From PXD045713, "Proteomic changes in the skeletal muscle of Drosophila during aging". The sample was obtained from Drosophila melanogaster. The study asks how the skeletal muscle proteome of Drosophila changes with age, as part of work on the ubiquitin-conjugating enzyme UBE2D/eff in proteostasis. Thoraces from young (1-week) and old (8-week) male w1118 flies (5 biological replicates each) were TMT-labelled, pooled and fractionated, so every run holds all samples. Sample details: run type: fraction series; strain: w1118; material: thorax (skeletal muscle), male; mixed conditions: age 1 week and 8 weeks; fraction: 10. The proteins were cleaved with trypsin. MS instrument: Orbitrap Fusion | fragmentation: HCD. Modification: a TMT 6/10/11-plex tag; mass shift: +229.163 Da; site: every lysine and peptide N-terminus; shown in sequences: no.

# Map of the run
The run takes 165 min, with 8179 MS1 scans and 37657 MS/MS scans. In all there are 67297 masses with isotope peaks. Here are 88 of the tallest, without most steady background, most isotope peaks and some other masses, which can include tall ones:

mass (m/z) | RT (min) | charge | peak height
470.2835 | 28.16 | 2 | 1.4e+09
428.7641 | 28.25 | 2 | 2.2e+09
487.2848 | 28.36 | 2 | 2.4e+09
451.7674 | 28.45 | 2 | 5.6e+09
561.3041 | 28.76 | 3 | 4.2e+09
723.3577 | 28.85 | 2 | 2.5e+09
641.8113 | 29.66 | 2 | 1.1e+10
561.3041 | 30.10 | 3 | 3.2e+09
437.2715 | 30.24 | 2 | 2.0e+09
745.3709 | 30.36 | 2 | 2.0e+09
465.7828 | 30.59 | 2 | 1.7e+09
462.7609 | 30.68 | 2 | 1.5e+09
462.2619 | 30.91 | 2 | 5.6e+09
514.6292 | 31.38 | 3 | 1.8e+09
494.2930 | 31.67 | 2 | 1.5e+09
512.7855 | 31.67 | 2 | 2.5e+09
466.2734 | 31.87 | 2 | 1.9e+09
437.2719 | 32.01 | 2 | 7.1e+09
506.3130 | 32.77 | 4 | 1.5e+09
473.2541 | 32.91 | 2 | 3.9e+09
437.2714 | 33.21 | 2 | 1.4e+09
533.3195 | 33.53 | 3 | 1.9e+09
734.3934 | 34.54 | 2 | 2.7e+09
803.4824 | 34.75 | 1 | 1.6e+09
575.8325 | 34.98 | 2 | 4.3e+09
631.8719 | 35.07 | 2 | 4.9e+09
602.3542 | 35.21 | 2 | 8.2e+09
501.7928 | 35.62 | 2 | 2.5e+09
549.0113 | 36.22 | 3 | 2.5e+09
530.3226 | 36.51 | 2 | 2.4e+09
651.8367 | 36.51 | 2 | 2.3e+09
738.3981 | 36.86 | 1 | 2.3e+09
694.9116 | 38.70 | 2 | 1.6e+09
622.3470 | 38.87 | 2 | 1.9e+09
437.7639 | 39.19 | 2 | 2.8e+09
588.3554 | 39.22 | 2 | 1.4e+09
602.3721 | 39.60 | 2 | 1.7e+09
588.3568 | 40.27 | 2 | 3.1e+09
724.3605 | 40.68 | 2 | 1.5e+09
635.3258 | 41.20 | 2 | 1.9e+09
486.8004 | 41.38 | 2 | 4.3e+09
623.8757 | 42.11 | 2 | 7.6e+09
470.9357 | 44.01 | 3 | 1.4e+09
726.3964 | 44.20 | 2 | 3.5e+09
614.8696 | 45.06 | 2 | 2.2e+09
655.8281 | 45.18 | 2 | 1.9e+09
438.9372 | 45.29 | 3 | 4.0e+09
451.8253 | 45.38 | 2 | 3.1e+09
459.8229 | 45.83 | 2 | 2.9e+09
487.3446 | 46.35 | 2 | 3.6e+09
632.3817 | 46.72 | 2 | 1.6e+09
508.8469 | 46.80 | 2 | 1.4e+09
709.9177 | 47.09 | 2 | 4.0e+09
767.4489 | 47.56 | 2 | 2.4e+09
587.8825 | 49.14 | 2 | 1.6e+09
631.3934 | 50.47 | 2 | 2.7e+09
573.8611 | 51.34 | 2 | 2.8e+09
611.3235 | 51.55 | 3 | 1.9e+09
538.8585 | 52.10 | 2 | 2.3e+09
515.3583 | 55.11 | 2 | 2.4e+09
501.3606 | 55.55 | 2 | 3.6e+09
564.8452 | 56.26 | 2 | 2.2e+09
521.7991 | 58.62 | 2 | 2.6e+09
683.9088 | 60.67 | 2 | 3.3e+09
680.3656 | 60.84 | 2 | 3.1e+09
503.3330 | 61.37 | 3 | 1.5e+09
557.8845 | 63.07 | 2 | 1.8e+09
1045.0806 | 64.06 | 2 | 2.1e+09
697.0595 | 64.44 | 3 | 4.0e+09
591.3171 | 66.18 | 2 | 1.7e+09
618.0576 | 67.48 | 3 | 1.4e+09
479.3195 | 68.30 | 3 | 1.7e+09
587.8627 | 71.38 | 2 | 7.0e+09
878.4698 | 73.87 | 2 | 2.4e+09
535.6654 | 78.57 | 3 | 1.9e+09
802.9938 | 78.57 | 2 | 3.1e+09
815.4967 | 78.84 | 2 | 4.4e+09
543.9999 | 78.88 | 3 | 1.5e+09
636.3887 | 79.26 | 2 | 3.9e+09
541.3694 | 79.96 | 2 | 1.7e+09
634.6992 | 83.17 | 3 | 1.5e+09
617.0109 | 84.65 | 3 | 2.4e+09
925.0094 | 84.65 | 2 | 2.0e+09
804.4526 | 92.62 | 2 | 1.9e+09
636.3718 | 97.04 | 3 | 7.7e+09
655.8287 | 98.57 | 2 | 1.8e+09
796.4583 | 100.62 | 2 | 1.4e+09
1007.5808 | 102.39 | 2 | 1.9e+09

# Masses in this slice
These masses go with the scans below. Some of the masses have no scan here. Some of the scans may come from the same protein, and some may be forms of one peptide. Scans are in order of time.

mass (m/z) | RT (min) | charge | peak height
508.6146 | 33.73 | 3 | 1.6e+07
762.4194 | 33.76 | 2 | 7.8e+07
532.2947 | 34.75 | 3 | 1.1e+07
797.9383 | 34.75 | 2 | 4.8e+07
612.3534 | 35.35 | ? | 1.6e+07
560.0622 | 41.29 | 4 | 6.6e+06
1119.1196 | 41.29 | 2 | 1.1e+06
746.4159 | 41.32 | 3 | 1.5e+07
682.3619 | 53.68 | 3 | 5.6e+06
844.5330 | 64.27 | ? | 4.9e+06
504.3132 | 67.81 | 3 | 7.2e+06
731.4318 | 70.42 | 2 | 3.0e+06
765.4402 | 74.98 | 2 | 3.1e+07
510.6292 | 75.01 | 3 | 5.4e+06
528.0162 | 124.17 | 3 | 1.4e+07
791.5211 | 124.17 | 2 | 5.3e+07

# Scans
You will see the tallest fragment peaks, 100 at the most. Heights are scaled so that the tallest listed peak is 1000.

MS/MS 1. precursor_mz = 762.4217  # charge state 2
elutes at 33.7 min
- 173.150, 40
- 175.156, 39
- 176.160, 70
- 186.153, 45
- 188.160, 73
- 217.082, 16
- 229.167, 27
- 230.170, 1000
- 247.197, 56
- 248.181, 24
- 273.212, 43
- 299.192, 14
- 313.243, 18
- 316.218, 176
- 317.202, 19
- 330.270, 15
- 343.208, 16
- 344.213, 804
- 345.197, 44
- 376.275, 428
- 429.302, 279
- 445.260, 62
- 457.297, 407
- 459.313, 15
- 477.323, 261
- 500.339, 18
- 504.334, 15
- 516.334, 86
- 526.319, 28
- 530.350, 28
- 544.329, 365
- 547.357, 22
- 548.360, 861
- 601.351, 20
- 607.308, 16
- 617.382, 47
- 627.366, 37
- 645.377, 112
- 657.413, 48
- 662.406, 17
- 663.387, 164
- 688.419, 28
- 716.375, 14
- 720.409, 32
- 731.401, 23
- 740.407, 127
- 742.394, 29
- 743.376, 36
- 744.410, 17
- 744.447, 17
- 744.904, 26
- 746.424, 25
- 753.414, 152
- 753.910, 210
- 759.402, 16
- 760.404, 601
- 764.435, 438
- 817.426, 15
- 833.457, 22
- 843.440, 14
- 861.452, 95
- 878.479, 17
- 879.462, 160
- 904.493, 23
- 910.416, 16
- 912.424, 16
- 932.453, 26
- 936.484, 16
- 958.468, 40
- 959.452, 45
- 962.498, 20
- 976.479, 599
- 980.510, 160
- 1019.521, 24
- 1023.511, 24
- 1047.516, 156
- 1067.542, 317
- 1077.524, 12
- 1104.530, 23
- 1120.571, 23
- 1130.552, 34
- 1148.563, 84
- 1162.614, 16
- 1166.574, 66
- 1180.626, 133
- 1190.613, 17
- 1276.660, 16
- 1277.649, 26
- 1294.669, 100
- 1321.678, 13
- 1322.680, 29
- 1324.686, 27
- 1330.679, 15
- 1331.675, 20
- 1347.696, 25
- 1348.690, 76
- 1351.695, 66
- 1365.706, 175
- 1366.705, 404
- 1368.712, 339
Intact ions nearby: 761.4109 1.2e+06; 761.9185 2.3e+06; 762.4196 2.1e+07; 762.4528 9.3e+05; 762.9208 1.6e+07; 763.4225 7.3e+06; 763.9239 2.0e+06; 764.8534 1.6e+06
Best match: NLSTDTDATK, firm
From: EG:100G10.7 protein (Spg7, O76867)
Ions assigned: y1 (376.28), y2 (477.32), y3 (548.36), y4 (663.39), y5 (764.44), y6 (879.46), y7 (980.51), y8 (1067.54), y9 (1180.63), b1 (344.21), b2 (457.30), b3 (544.33), b4 (645.38), b5 (760.40), b6 (861.45), b7 (976.48), b8 (1047.52), b9 (1148.56), y2-H2O (459.31), y3-H2O (530.35), y5-H2O (746.42), y7-H2O (962.50), y9-H2O (1162.61), b3-H2O (526.32), b4-H2O (627.37), b5-H2O (742.39), b5-NH3 (743.38), b6-H2O (843.44), b7-H2O (958.47), b7-NH3 (959.45), b9-H2O (1130.55), a1 (316.22), a2 (429.30), a3 (516.33), a4 (617.38), a6 (833.46), a8 (1019.52), a9 (1120.57), parent-H2O++ (753.41), parent-NH3++ (753.91), TD internal (217.08), intact tag (230.17)

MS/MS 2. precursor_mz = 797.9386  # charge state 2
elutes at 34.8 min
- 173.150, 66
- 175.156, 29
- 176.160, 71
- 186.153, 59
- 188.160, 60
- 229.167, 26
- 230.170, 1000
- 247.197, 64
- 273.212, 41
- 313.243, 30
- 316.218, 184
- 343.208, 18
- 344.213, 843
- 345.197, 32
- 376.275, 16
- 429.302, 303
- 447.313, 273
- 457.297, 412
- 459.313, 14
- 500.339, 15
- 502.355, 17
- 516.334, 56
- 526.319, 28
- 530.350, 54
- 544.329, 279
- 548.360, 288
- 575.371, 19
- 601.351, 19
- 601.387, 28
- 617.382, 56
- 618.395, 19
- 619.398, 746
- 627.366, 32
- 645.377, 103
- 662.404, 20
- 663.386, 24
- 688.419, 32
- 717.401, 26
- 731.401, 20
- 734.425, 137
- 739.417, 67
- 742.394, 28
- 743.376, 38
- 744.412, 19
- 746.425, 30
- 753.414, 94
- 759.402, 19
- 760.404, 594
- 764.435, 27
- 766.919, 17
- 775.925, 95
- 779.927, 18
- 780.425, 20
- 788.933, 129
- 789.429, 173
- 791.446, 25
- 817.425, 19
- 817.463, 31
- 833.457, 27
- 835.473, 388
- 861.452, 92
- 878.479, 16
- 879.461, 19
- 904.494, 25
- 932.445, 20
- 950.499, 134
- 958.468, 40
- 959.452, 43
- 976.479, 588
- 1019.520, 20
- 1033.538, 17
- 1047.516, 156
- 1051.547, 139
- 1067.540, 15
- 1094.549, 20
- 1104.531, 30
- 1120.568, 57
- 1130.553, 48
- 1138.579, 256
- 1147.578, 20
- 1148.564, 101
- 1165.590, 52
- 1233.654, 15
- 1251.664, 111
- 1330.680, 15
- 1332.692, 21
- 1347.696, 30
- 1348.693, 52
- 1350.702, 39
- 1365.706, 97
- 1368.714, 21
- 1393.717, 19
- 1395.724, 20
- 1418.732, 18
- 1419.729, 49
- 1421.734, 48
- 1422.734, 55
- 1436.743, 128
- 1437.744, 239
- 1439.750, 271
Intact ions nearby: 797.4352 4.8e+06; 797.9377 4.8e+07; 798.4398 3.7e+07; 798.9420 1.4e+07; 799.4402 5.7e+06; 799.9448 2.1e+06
Relative to scan 1, this peptide measures about 71.03 Da heavier. The peaks in common include scan 1's b2, b3, b4, b5, b6, b7, b8 and b9. Moved by the same mass: that scan's y1 to 447.31 (y2 here), y2 to 548.36 (y3 here), y3 to 619.40 (y4 here), y4 to 734.43 (y5 here), y5 to 835.47 (y6 here).
Best match: NLSTDTDATKA, firm
From: EG:100G10.7 protein (Spg7, O76867)
Ions assigned: y2 (447.31), y3 (548.36), y4 (619.40), y5 (734.43), y6 (835.47), y7 (950.50), y8 (1051.55), y9 (1138.58), y10 (1251.66), b1 (344.21), b2 (457.30), b3 (544.33), b4 (645.38), b5 (760.40), b6 (861.45), b7 (976.48), b8 (1047.52), b9 (1148.56), b10++ (753.41), y3-H2O (530.35), y4-H2O (601.39), y5-NH3 (717.40), y6-H2O (817.46), y8-H2O (1033.54), y9-H2O (1120.57), y10-H2O (1233.65), b3-H2O (526.32), b4-H2O (627.37), b5-H2O (742.39), b5-NH3 (743.38), b7-H2O (958.47), b7-NH3 (959.45), b9-H2O (1130.55), b10-H2O++ (744.41), a1 (316.22), a2 (429.30), a3 (516.33), a4 (617.38), a6 (833.46), a8 (1019.52), parent-H2O++ (788.93), parent-NH3++ (789.43), TK internal (459.31), intact tag (230.17)

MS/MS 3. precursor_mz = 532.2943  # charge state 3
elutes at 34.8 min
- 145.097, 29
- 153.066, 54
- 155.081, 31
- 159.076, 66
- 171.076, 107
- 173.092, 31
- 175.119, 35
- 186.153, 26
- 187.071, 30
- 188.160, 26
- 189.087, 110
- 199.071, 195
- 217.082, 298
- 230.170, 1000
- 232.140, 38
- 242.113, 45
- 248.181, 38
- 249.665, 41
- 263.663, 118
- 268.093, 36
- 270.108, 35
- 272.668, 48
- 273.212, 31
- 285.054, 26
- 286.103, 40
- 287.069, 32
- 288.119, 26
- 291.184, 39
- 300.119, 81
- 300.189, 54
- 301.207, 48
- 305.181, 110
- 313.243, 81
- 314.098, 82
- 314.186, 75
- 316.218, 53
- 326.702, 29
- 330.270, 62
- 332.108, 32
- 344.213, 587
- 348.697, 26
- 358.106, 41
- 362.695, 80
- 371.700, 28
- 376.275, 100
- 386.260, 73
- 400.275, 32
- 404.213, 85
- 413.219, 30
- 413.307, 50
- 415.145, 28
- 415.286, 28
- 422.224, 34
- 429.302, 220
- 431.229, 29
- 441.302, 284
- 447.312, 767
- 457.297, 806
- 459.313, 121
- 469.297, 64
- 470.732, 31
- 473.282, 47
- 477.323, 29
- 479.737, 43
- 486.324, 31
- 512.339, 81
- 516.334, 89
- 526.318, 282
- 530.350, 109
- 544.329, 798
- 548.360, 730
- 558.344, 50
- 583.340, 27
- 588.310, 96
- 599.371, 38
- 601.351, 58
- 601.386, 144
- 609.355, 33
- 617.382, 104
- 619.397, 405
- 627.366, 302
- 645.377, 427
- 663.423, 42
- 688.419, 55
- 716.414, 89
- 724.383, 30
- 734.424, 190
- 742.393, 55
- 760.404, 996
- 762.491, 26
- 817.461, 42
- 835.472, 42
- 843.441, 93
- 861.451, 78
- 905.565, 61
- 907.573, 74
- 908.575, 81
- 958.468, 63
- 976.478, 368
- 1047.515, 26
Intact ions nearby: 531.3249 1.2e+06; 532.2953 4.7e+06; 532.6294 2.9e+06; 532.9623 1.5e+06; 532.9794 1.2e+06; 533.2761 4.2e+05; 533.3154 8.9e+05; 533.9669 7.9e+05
The same neutral mass as scan 2, in a different charge state and at about the same time. Recurring here: scan 2's b6, b7, b8, y2, y3, y4, y5 and y6.
Best match: NLSTDTDATKA, firm
From: EG:100G10.7 protein (Spg7, O76867)
Ions assigned: y2 (447.31), y3 (548.36), y4 (619.40), y5 (734.42), y6 (835.47), b1 (344.21), b2 (457.30), b3 (544.33), b4 (645.38), b5 (760.40), b6 (861.45), b7 (976.48), b8 (1047.52), y3-H2O (530.35), y4-H2O (601.39), y5-H2O (716.41), y6-H2O (817.46), b3-H2O (526.32), b4-H2O (627.37), b5-H2O (742.39), b6-H2O (843.44), b7-H2O (958.47), a1 (316.22), a2 (429.30), a3 (516.33), a4 (617.38), AT-CO internal (145.10), AT-H2O internal (155.08), DA-CO internal (159.08), ST-H2O internal (171.08), AT internal (173.09), DA internal (187.07), ST internal (189.09), TD-H2O internal (199.07), TD internal (217.08), TDA-H2O internal (270.11), TDA internal (288.12), DTD-H2O internal (314.10), DTD internal (332.11), TK-H2O internal (441.30), TK internal (459.31), intact tag (230.17)

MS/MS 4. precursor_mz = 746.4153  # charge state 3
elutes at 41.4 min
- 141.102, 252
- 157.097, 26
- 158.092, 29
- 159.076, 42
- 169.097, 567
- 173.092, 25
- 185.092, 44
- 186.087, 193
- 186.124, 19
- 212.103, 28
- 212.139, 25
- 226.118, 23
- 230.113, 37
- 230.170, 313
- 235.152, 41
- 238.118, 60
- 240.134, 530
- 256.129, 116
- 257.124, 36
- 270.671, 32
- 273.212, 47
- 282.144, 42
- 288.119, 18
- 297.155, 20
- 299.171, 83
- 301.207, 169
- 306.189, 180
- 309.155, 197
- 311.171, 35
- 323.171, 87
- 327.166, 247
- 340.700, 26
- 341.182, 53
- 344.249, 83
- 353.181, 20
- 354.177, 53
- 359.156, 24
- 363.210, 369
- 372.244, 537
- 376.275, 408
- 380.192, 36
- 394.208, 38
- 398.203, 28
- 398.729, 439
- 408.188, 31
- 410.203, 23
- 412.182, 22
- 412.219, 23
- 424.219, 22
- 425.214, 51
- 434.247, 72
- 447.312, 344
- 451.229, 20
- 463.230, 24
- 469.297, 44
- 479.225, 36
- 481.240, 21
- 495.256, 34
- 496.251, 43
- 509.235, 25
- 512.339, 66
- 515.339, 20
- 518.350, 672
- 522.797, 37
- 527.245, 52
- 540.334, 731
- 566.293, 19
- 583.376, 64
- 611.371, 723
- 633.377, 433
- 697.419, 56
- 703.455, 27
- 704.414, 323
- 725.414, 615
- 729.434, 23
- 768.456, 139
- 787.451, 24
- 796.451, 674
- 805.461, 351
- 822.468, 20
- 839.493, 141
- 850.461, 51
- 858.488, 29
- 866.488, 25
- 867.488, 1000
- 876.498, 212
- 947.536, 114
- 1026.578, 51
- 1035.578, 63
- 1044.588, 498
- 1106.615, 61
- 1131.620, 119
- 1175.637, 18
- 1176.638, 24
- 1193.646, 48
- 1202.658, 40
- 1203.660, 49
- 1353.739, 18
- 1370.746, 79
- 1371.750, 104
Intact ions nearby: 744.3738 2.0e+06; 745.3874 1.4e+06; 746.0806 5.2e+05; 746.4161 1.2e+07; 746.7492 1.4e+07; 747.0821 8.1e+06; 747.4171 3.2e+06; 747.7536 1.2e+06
Best match: AAPAANAAPAASPAATADAAK, firm
From: Methionine--tRNA ligase, cytoplasmic (MetRS, A1ZBE9)
Ions assigned: y1 (376.28), y2 (447.31), y3 (518.35), y4 (633.38), y5 (704.41), y6 (805.46), y7 (876.50), y8 (947.54), y9 (1044.59), y9++ (522.80), y10 (1131.62), y11 (1202.66), y13 (1370.75), b1 (301.21), b2 (372.24), b3 (469.30), b4 (540.33), b5 (611.37), b6 (725.41), b7 (796.45), b8 (867.49), b10 (1035.58), b11 (1106.62), b12 (1193.65), y6-H2O (787.45), y7-H2O (858.49), y9-H2O (1026.58), b8-NH3 (850.46), b12-H2O (1175.64), a1 (273.21), a2 (344.25), a4 (512.34), a5 (583.38), a6 (697.42), a7 (768.46), a8 (839.49), AP-CO internal (141.10), SP-CO internal (157.10), AN-CO internal (158.09), AS internal (159.08), AP internal (169.10), AT internal (173.09), SP internal (185.09), AN internal (186.09), AAS-H2O internal (212.10), AAS internal (230.11), ASP-H2O internal (238.12), APA internal (240.13), ASP internal (256.13), AAN internal (257.12), TAD internal (288.12), APAA internal (311.17), PAAS internal (327.17), PAAT internal (341.18), PAAN internal (354.18), ATAD internal (359.16), PAATA internal (412.22), PAASP internal (424.22), PAANA internal (425.21), PAASPA internal (495.26), PAANAA internal (496.25), PAATAD internal (527.25), intact tag (230.17), b12-H2O 13C (1176.64), y11 13C (1203.66), y13 13C (1371.75)

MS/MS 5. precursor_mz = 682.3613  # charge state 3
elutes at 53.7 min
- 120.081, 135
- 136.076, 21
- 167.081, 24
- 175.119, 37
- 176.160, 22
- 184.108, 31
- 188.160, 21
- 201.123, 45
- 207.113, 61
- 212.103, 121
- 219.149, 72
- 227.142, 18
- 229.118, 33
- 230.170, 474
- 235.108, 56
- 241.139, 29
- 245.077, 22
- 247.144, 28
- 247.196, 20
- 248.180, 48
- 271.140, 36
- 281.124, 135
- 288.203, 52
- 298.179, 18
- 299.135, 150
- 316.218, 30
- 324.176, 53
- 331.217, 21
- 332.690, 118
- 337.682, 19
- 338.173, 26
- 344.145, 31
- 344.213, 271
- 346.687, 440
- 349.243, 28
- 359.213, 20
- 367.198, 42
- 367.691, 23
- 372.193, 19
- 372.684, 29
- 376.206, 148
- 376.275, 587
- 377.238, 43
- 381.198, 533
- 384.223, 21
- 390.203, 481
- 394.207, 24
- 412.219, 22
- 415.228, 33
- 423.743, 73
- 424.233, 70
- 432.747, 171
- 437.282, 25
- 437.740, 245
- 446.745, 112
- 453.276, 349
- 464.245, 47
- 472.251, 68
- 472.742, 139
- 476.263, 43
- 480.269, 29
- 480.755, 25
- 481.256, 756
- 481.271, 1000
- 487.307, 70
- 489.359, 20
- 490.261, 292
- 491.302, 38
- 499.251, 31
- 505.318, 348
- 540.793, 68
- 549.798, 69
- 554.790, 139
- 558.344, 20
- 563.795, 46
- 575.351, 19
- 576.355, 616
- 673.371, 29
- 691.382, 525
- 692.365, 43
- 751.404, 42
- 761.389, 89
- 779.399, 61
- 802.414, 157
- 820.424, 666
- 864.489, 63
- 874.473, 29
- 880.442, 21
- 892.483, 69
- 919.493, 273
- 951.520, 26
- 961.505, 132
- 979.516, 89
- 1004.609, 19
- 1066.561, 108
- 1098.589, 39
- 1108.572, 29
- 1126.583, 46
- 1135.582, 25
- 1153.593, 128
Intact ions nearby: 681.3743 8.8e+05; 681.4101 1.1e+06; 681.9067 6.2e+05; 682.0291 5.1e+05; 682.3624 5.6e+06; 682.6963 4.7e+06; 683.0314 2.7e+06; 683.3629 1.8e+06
Best match: NHPNSLSFVEDAEK, firm
From: Apoptosis inhibitor 5 homolog (cass, Q9V431)
Ions assigned: y1 (376.28), y2 (505.32), y3 (576.36), y4 (691.38), y5 (820.42), y6 (919.49), y7 (1066.56), y8 (1153.59), b1 (344.21), b2 (481.27), b2++ (241.14), b4 (692.37), b4++ (346.69), b5 (779.40), b5++ (390.20), b6 (892.48), b6++ (446.75), b7 (979.52), b7++ (490.26), b8 (1126.58), b8++ (563.80), y2-H2O (487.31), y3-H2O (558.34), y4-H2O (673.37), y5-H2O (802.41), y8-H2O (1135.58), b2-NH3 (464.25), b4-H2O++ (337.68), b4-NH3++ (338.17), b5-H2O (761.39), b5-H2O++ (381.20), b6-H2O (874.47), b6-H2O++ (437.74), b7-H2O (961.51), b7-H2O++ (481.26), b8-H2O (1108.57), b8-H2O++ (554.79), a1 (316.22), a2 (453.28), a5 (751.40), a6 (864.49), a7 (951.52), a8 (1098.59), PN-CO internal (184.11), SL internal (201.12), SF-CO internal (207.11), PN internal (212.10), FV-CO internal (219.15), VE internal (229.12), SF internal (235.11), ED internal (245.08), FV internal (247.14), PNS-H2O internal (281.12), PNS internal (299.14), VED internal (344.15), PNSL internal (412.22), PNSLS internal (499.25), imm. F (120.08), intact tag (230.17)

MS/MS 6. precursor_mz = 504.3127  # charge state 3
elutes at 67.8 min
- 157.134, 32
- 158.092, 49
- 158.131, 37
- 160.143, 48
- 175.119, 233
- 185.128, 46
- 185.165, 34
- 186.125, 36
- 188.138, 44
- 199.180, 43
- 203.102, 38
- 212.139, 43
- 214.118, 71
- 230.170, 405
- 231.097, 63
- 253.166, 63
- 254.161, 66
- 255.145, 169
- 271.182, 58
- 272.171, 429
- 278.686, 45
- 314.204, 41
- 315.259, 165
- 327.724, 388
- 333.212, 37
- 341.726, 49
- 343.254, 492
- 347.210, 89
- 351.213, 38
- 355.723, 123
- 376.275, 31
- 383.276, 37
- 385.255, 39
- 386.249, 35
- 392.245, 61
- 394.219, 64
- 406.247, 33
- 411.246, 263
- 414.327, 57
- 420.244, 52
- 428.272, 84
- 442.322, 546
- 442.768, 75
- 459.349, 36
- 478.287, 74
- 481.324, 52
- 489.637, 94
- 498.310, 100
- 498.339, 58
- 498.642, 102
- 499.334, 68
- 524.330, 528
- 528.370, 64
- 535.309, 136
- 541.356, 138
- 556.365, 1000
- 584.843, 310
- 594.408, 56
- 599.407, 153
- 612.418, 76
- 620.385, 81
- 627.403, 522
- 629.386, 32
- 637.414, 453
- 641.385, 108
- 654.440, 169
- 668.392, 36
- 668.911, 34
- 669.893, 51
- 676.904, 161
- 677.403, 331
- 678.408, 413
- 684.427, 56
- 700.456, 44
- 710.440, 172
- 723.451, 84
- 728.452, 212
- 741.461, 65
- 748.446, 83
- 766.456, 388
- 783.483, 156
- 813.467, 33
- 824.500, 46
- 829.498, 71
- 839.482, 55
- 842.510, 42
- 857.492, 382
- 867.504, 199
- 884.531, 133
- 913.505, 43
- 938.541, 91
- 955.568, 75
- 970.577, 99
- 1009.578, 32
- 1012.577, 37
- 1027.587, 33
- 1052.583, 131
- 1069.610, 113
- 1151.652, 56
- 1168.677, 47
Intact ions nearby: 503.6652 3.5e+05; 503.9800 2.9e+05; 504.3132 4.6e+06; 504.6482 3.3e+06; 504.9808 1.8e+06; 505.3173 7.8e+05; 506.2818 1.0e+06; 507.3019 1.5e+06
Best match: LVNATELIRPR, firm
From: Methionine--tRNA ligase, cytoplasmic (MetRS, A1ZBE9)
Ions assigned: y1 (175.12), y2 (272.17), y3 (428.27), y4 (541.36), y4++ (271.18), y5 (654.44), y5++ (327.72), y6 (783.48), y6++ (392.25), y7 (884.53), y7++ (442.77), y8 (955.57), y8++ (478.29), y9 (1069.61), y9++ (535.31), y10 (1168.68), y10++ (584.84), b1 (343.25), b2 (442.32), b3 (556.37), b4 (627.40), b5 (728.45), b6 (857.49), b7 (970.58), b9++ (620.39), b10++ (668.91), y1-NH3 (158.09), y2-H2O (254.16), y2-NH3 (255.15), y3-NH3 (411.25), y4-NH3 (524.33), y5-NH3 (637.41), y6-NH3 (766.46), y7-NH3 (867.50), y8-NH3 (938.54), y9-NH3 (1052.58), y10-NH3 (1151.65), b5-H2O (710.44), b6-H2O (839.48), a1 (315.26), a2 (414.33), a3 (528.37), a4 (599.41), a5 (700.46), a6 (829.50), parent-H2O+++ (498.31), parent-NH3+++ (498.64), VN-CO internal (186.13), TE-CO internal (203.10), VN internal (214.12), TE internal (231.10), LIR internal (383.28), intact tag (230.17)

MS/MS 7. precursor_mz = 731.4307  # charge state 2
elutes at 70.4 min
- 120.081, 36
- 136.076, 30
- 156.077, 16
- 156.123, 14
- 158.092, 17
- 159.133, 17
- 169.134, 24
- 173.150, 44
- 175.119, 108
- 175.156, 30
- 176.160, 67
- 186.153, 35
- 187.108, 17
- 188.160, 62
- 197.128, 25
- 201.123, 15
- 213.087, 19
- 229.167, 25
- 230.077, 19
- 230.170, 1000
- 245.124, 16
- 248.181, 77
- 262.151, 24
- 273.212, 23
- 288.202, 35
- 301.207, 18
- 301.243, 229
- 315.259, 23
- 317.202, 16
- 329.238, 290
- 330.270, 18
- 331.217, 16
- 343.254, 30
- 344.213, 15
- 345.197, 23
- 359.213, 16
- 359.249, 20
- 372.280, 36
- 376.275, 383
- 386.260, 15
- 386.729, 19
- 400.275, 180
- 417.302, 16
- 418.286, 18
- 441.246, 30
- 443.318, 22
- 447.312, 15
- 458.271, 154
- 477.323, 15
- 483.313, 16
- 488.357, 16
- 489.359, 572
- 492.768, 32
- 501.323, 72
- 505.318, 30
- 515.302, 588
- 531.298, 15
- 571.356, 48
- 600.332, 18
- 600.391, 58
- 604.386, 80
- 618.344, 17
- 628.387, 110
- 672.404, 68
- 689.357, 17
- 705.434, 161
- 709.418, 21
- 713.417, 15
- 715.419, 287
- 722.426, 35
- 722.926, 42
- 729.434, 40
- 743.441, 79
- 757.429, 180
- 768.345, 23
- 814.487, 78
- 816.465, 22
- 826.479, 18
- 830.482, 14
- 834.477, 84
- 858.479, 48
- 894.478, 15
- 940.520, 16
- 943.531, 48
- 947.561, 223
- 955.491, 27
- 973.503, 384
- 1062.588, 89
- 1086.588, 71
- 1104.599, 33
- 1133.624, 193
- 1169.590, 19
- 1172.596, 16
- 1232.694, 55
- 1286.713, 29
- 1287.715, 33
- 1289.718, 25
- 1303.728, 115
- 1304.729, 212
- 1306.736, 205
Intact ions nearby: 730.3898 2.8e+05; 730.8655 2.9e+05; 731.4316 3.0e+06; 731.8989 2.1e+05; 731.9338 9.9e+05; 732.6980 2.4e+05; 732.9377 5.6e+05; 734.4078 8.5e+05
Best match: VADLETDLK, firm
From: Trafficking kinesin-binding protein milt (milt, Q960V3)
Ions assigned: y1 (376.28), y2 (489.36), y3 (604.39), y4 (705.43), y5 (834.48), y6 (947.56), y7 (1062.59), y8 (1133.62), b1 (329.24), b2 (400.28), b3 (515.30), b4 (628.39), b5 (757.43), b6 (858.48), b7 (973.50), b8 (1086.59), y1-NH3 (359.25), y4-H2O++ (344.21), y5-H2O (816.47), b7-H2O (955.49), a1 (301.24), a2 (372.28), a4 (600.39), a5 (729.43), a6 (830.48), parent-H2O++ (722.43), intact tag (230.17), parent-H2O++ 13C (722.93)

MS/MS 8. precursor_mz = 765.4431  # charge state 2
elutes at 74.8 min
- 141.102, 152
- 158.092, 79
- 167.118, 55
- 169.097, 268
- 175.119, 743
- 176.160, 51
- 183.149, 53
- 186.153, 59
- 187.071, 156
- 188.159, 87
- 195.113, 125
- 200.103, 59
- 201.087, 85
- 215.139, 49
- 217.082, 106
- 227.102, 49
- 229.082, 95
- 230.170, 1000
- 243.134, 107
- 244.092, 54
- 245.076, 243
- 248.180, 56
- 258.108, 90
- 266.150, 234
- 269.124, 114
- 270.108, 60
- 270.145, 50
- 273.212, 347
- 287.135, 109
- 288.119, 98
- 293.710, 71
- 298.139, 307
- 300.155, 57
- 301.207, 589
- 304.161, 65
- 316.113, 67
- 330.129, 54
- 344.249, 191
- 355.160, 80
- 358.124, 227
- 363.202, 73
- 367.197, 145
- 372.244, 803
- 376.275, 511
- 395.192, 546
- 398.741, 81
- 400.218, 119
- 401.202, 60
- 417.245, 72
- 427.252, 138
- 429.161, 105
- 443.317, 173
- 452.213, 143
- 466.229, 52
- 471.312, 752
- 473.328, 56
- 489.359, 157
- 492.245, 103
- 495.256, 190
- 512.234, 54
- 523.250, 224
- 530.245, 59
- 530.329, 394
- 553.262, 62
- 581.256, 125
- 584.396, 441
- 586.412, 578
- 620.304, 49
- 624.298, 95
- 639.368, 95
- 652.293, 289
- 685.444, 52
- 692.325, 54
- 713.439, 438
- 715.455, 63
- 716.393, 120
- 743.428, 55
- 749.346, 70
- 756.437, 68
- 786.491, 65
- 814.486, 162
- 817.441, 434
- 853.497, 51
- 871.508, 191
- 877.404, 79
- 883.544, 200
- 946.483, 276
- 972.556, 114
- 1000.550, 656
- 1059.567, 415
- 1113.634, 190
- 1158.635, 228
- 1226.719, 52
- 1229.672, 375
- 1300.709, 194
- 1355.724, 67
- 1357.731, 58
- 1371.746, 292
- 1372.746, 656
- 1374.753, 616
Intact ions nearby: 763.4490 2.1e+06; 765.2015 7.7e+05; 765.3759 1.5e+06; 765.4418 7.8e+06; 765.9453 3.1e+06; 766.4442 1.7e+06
Best match: AAVIETGELLER, firm
From: Fasciclin-2 (Fas2, P34082)
Ions assigned: y1 (175.12), y2 (304.16), y3 (417.25), y4 (530.33), y6 (716.39), y7 (817.44), y8 (946.48), y9 (1059.57), y10 (1158.64), y11 (1229.67), b1 (301.21), b2 (372.24), b3 (471.31), b4 (584.40), b5 (713.44), b6 (814.49), b7 (871.51), b8 (1000.55), b9 (1113.63), b10 (1226.72), y1-NH3 (158.09), y2-NH3 (287.14), y3-NH3 (400.22), b7-H2O (853.50), a1 (273.21), a2 (344.25), a3 (443.32), a5 (685.44), a6 (786.49), a8 (972.56), parent-H2O++ (756.44), GE internal (187.07), IE-CO internal (215.14), IE internal (243.13), ETG-H2O internal (270.11), ETG internal (288.12), GEL internal (300.16), IETG internal (401.20), intact tag (230.17)

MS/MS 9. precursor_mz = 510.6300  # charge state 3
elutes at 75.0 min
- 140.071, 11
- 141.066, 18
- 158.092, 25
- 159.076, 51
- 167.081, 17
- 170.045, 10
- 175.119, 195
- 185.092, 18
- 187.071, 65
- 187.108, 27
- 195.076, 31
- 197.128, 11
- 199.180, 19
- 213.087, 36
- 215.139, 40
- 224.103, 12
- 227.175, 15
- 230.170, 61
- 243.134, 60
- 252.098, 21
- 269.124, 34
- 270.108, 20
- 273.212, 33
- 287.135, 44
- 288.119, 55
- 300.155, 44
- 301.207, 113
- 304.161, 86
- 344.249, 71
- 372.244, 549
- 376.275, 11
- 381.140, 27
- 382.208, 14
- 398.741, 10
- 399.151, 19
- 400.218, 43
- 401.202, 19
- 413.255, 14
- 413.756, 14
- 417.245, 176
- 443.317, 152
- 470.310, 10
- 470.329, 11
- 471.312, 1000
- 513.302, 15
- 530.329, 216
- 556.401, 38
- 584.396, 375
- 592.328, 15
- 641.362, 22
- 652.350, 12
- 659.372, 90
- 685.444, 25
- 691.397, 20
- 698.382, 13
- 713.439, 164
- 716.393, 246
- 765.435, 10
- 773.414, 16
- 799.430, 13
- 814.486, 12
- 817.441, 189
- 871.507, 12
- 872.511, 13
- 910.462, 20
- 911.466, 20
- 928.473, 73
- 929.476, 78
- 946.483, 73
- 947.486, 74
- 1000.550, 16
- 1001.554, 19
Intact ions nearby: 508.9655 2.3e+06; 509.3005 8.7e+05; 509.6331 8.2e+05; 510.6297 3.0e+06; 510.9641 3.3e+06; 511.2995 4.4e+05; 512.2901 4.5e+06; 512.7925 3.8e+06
The same neutral mass as scan 8, at another charge and at about the same time. Recurring here: that scan's b8, y1, y2, y3, y4, y6, y7 and y8.
Best match: AAVIETGELLER, firm
From: Fasciclin-2 (Fas2, P34082)
Ions assigned: y1 (175.12), y2 (304.16), y3 (417.25), y4 (530.33), y5 (659.37), y6 (716.39), y7 (817.44), y8 (946.48), b1 (301.21), b2 (372.24), b3 (471.31), b4 (584.40), b5 (713.44), b6 (814.49), b7 (871.51), b8 (1000.55), y1-NH3 (158.09), y2-NH3 (287.14), y3-NH3 (400.22), y4-NH3 (513.30), y5-H2O (641.36), y6-H2O (698.38), y7-H2O (799.43), y8-H2O (928.47), a1 (273.21), a2 (344.25), a3 (443.32), a4 (556.40), a5 (685.44), parent++ (765.44), TG-H2O internal (141.07), TG internal (159.08), GE internal (187.07), LL-CO internal (199.18), IE-CO internal (215.14), LL internal (227.18), IE internal (243.13), ETG-H2O internal (270.11), ETG internal (288.12), GEL internal (300.16), IETG internal (401.20), intact tag (230.17), b7 13C (872.51), y8-H2O 13C (929.48), y8 13C (947.49), b8 13C (1001.55)

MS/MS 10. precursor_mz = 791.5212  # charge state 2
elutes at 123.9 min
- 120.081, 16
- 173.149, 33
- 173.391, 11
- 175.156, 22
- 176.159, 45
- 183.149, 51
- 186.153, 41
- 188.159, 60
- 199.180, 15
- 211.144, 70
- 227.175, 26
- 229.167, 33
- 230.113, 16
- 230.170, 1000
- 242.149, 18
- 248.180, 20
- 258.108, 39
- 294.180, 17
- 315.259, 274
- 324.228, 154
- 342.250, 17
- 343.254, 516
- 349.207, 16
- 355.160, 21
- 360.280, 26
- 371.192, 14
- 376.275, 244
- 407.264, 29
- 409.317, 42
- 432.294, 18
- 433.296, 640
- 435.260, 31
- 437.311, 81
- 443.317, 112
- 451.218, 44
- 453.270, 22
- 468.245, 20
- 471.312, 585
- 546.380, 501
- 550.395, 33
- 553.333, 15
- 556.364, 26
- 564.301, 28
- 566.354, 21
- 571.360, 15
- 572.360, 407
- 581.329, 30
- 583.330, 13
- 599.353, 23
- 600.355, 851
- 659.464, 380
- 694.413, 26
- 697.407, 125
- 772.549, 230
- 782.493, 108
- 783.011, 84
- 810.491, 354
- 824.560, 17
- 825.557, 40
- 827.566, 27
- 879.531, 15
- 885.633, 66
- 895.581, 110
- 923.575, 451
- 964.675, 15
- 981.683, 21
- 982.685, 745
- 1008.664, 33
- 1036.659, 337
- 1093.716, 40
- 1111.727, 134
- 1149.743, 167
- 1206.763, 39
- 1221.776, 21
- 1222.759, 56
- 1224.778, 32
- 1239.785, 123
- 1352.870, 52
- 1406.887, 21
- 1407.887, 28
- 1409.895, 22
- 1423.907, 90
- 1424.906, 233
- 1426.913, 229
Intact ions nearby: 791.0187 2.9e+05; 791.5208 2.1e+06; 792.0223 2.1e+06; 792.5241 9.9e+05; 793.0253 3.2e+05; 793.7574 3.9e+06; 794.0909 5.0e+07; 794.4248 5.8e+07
Best match: LQEPLLLLGK, firm
From: Small ribosomal subunit protein uS9 (RpS16, Q9W237)
Ions assigned: y1 (376.28), y2 (433.30), y3 (546.38), y4 (659.46), y5 (772.55), y6 (885.63), y6++ (443.32), y7 (982.69), y8 (1111.73), y8++ (556.36), y9 (1239.79), b1 (343.25), b2 (471.31), b3 (600.36), b4 (697.41), b5 (810.49), b6 (923.58), b7 (1036.66), b8 (1149.74), b9 (1206.76), y8-H2O (1093.72), y9-H2O (1221.78), y9-NH3 (1222.76), b3-NH3 (583.33), a1 (315.26), a3 (572.36), a5 (782.49), a6 (895.58), a7 (1008.66), parent-NH3++ (783.01), PL-CO internal (183.15), LL-CO internal (199.18), PL internal (211.14), LL internal (227.18), QE-CO internal (230.11), QE internal (258.11), PLL internal (324.23), QEP internal (355.16), PLLL internal (437.31), EPLL internal (453.27), QEPL internal (468.25), PLLLL internal (550.40), intact tag (230.17)

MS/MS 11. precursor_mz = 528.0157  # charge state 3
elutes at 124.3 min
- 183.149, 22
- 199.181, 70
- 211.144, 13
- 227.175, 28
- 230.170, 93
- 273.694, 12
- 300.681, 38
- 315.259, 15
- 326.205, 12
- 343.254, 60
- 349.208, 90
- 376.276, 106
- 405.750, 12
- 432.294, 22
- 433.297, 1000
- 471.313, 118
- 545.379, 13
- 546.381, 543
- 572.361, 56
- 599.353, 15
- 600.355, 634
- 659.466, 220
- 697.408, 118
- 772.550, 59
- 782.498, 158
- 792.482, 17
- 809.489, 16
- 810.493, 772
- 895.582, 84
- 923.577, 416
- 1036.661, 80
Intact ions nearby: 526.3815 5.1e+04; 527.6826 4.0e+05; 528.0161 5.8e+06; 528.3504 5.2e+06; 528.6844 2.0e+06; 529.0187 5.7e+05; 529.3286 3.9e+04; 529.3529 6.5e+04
Same neutral mass as scan 10, in a different charge state and at about the same time. Shared peaks include that scan's b5, b6, b7, y1, y2, y3, y4 and y5.
Best match: LQEPLLLLGK, firm
From: Small ribosomal subunit protein uS9 (RpS16, Q9W237)
Ions assigned: y1 (376.28), y2 (433.30), y3 (546.38), y3++ (273.69), y4 (659.47), y5 (772.55), b1 (343.25), b2 (471.31), b3 (600.36), b4 (697.41), b5 (810.49), b6 (923.58), b7 (1036.66), b5-H2O (792.48), a1 (315.26), a3 (572.36), a5 (782.50), a6 (895.58), PL-CO internal (183.15), LL-CO internal (199.18), PL internal (211.14), LL internal (227.18), intact tag (230.17)

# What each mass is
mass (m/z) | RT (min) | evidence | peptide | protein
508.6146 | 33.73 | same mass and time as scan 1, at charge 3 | NLSTDTDATK | Spg7
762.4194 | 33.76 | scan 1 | NLSTDTDATK | Spg7
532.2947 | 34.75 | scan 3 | NLSTDTDATKA | Spg7
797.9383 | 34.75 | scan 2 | NLSTDTDATKA | Spg7
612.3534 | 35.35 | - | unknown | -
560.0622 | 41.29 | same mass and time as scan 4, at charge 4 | AAPAANAAPAASPAATADAAK | MetRS
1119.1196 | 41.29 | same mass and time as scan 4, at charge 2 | AAPAANAAPAASPAATADAAK | MetRS
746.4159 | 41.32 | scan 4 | AAPAANAAPAASPAATADAAK | MetRS
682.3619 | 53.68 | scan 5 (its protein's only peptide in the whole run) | NHPNSLSFVEDAEK | cass (rests on one peptide)
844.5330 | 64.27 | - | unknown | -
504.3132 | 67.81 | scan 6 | LVNATELIRPR | MetRS
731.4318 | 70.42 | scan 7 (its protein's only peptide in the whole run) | VADLETDLK | milt (rests on one peptide)
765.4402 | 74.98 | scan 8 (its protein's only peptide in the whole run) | AAVIETGELLER | Fas2 (rests on one peptide)
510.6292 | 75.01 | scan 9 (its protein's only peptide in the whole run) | AAVIETGELLER | Fas2 (rests on one peptide)
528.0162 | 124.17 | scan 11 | LQEPLLLLGK | RpS16
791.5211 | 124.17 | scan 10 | LQEPLLLLGK | RpS16

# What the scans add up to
- Scans 1, 2 and 3: 2 peptides of EG:100G10.7 protein (Spg7, O76867). These scans cover residues 809-819 of its 819 residues.
- Scans 4 and 6: 2 peptides of Methionine--tRNA ligase, cytoplasmic (MetRS, A1ZBE9). These scans cover residues 416-426 and 942-962 of its 1022 residues.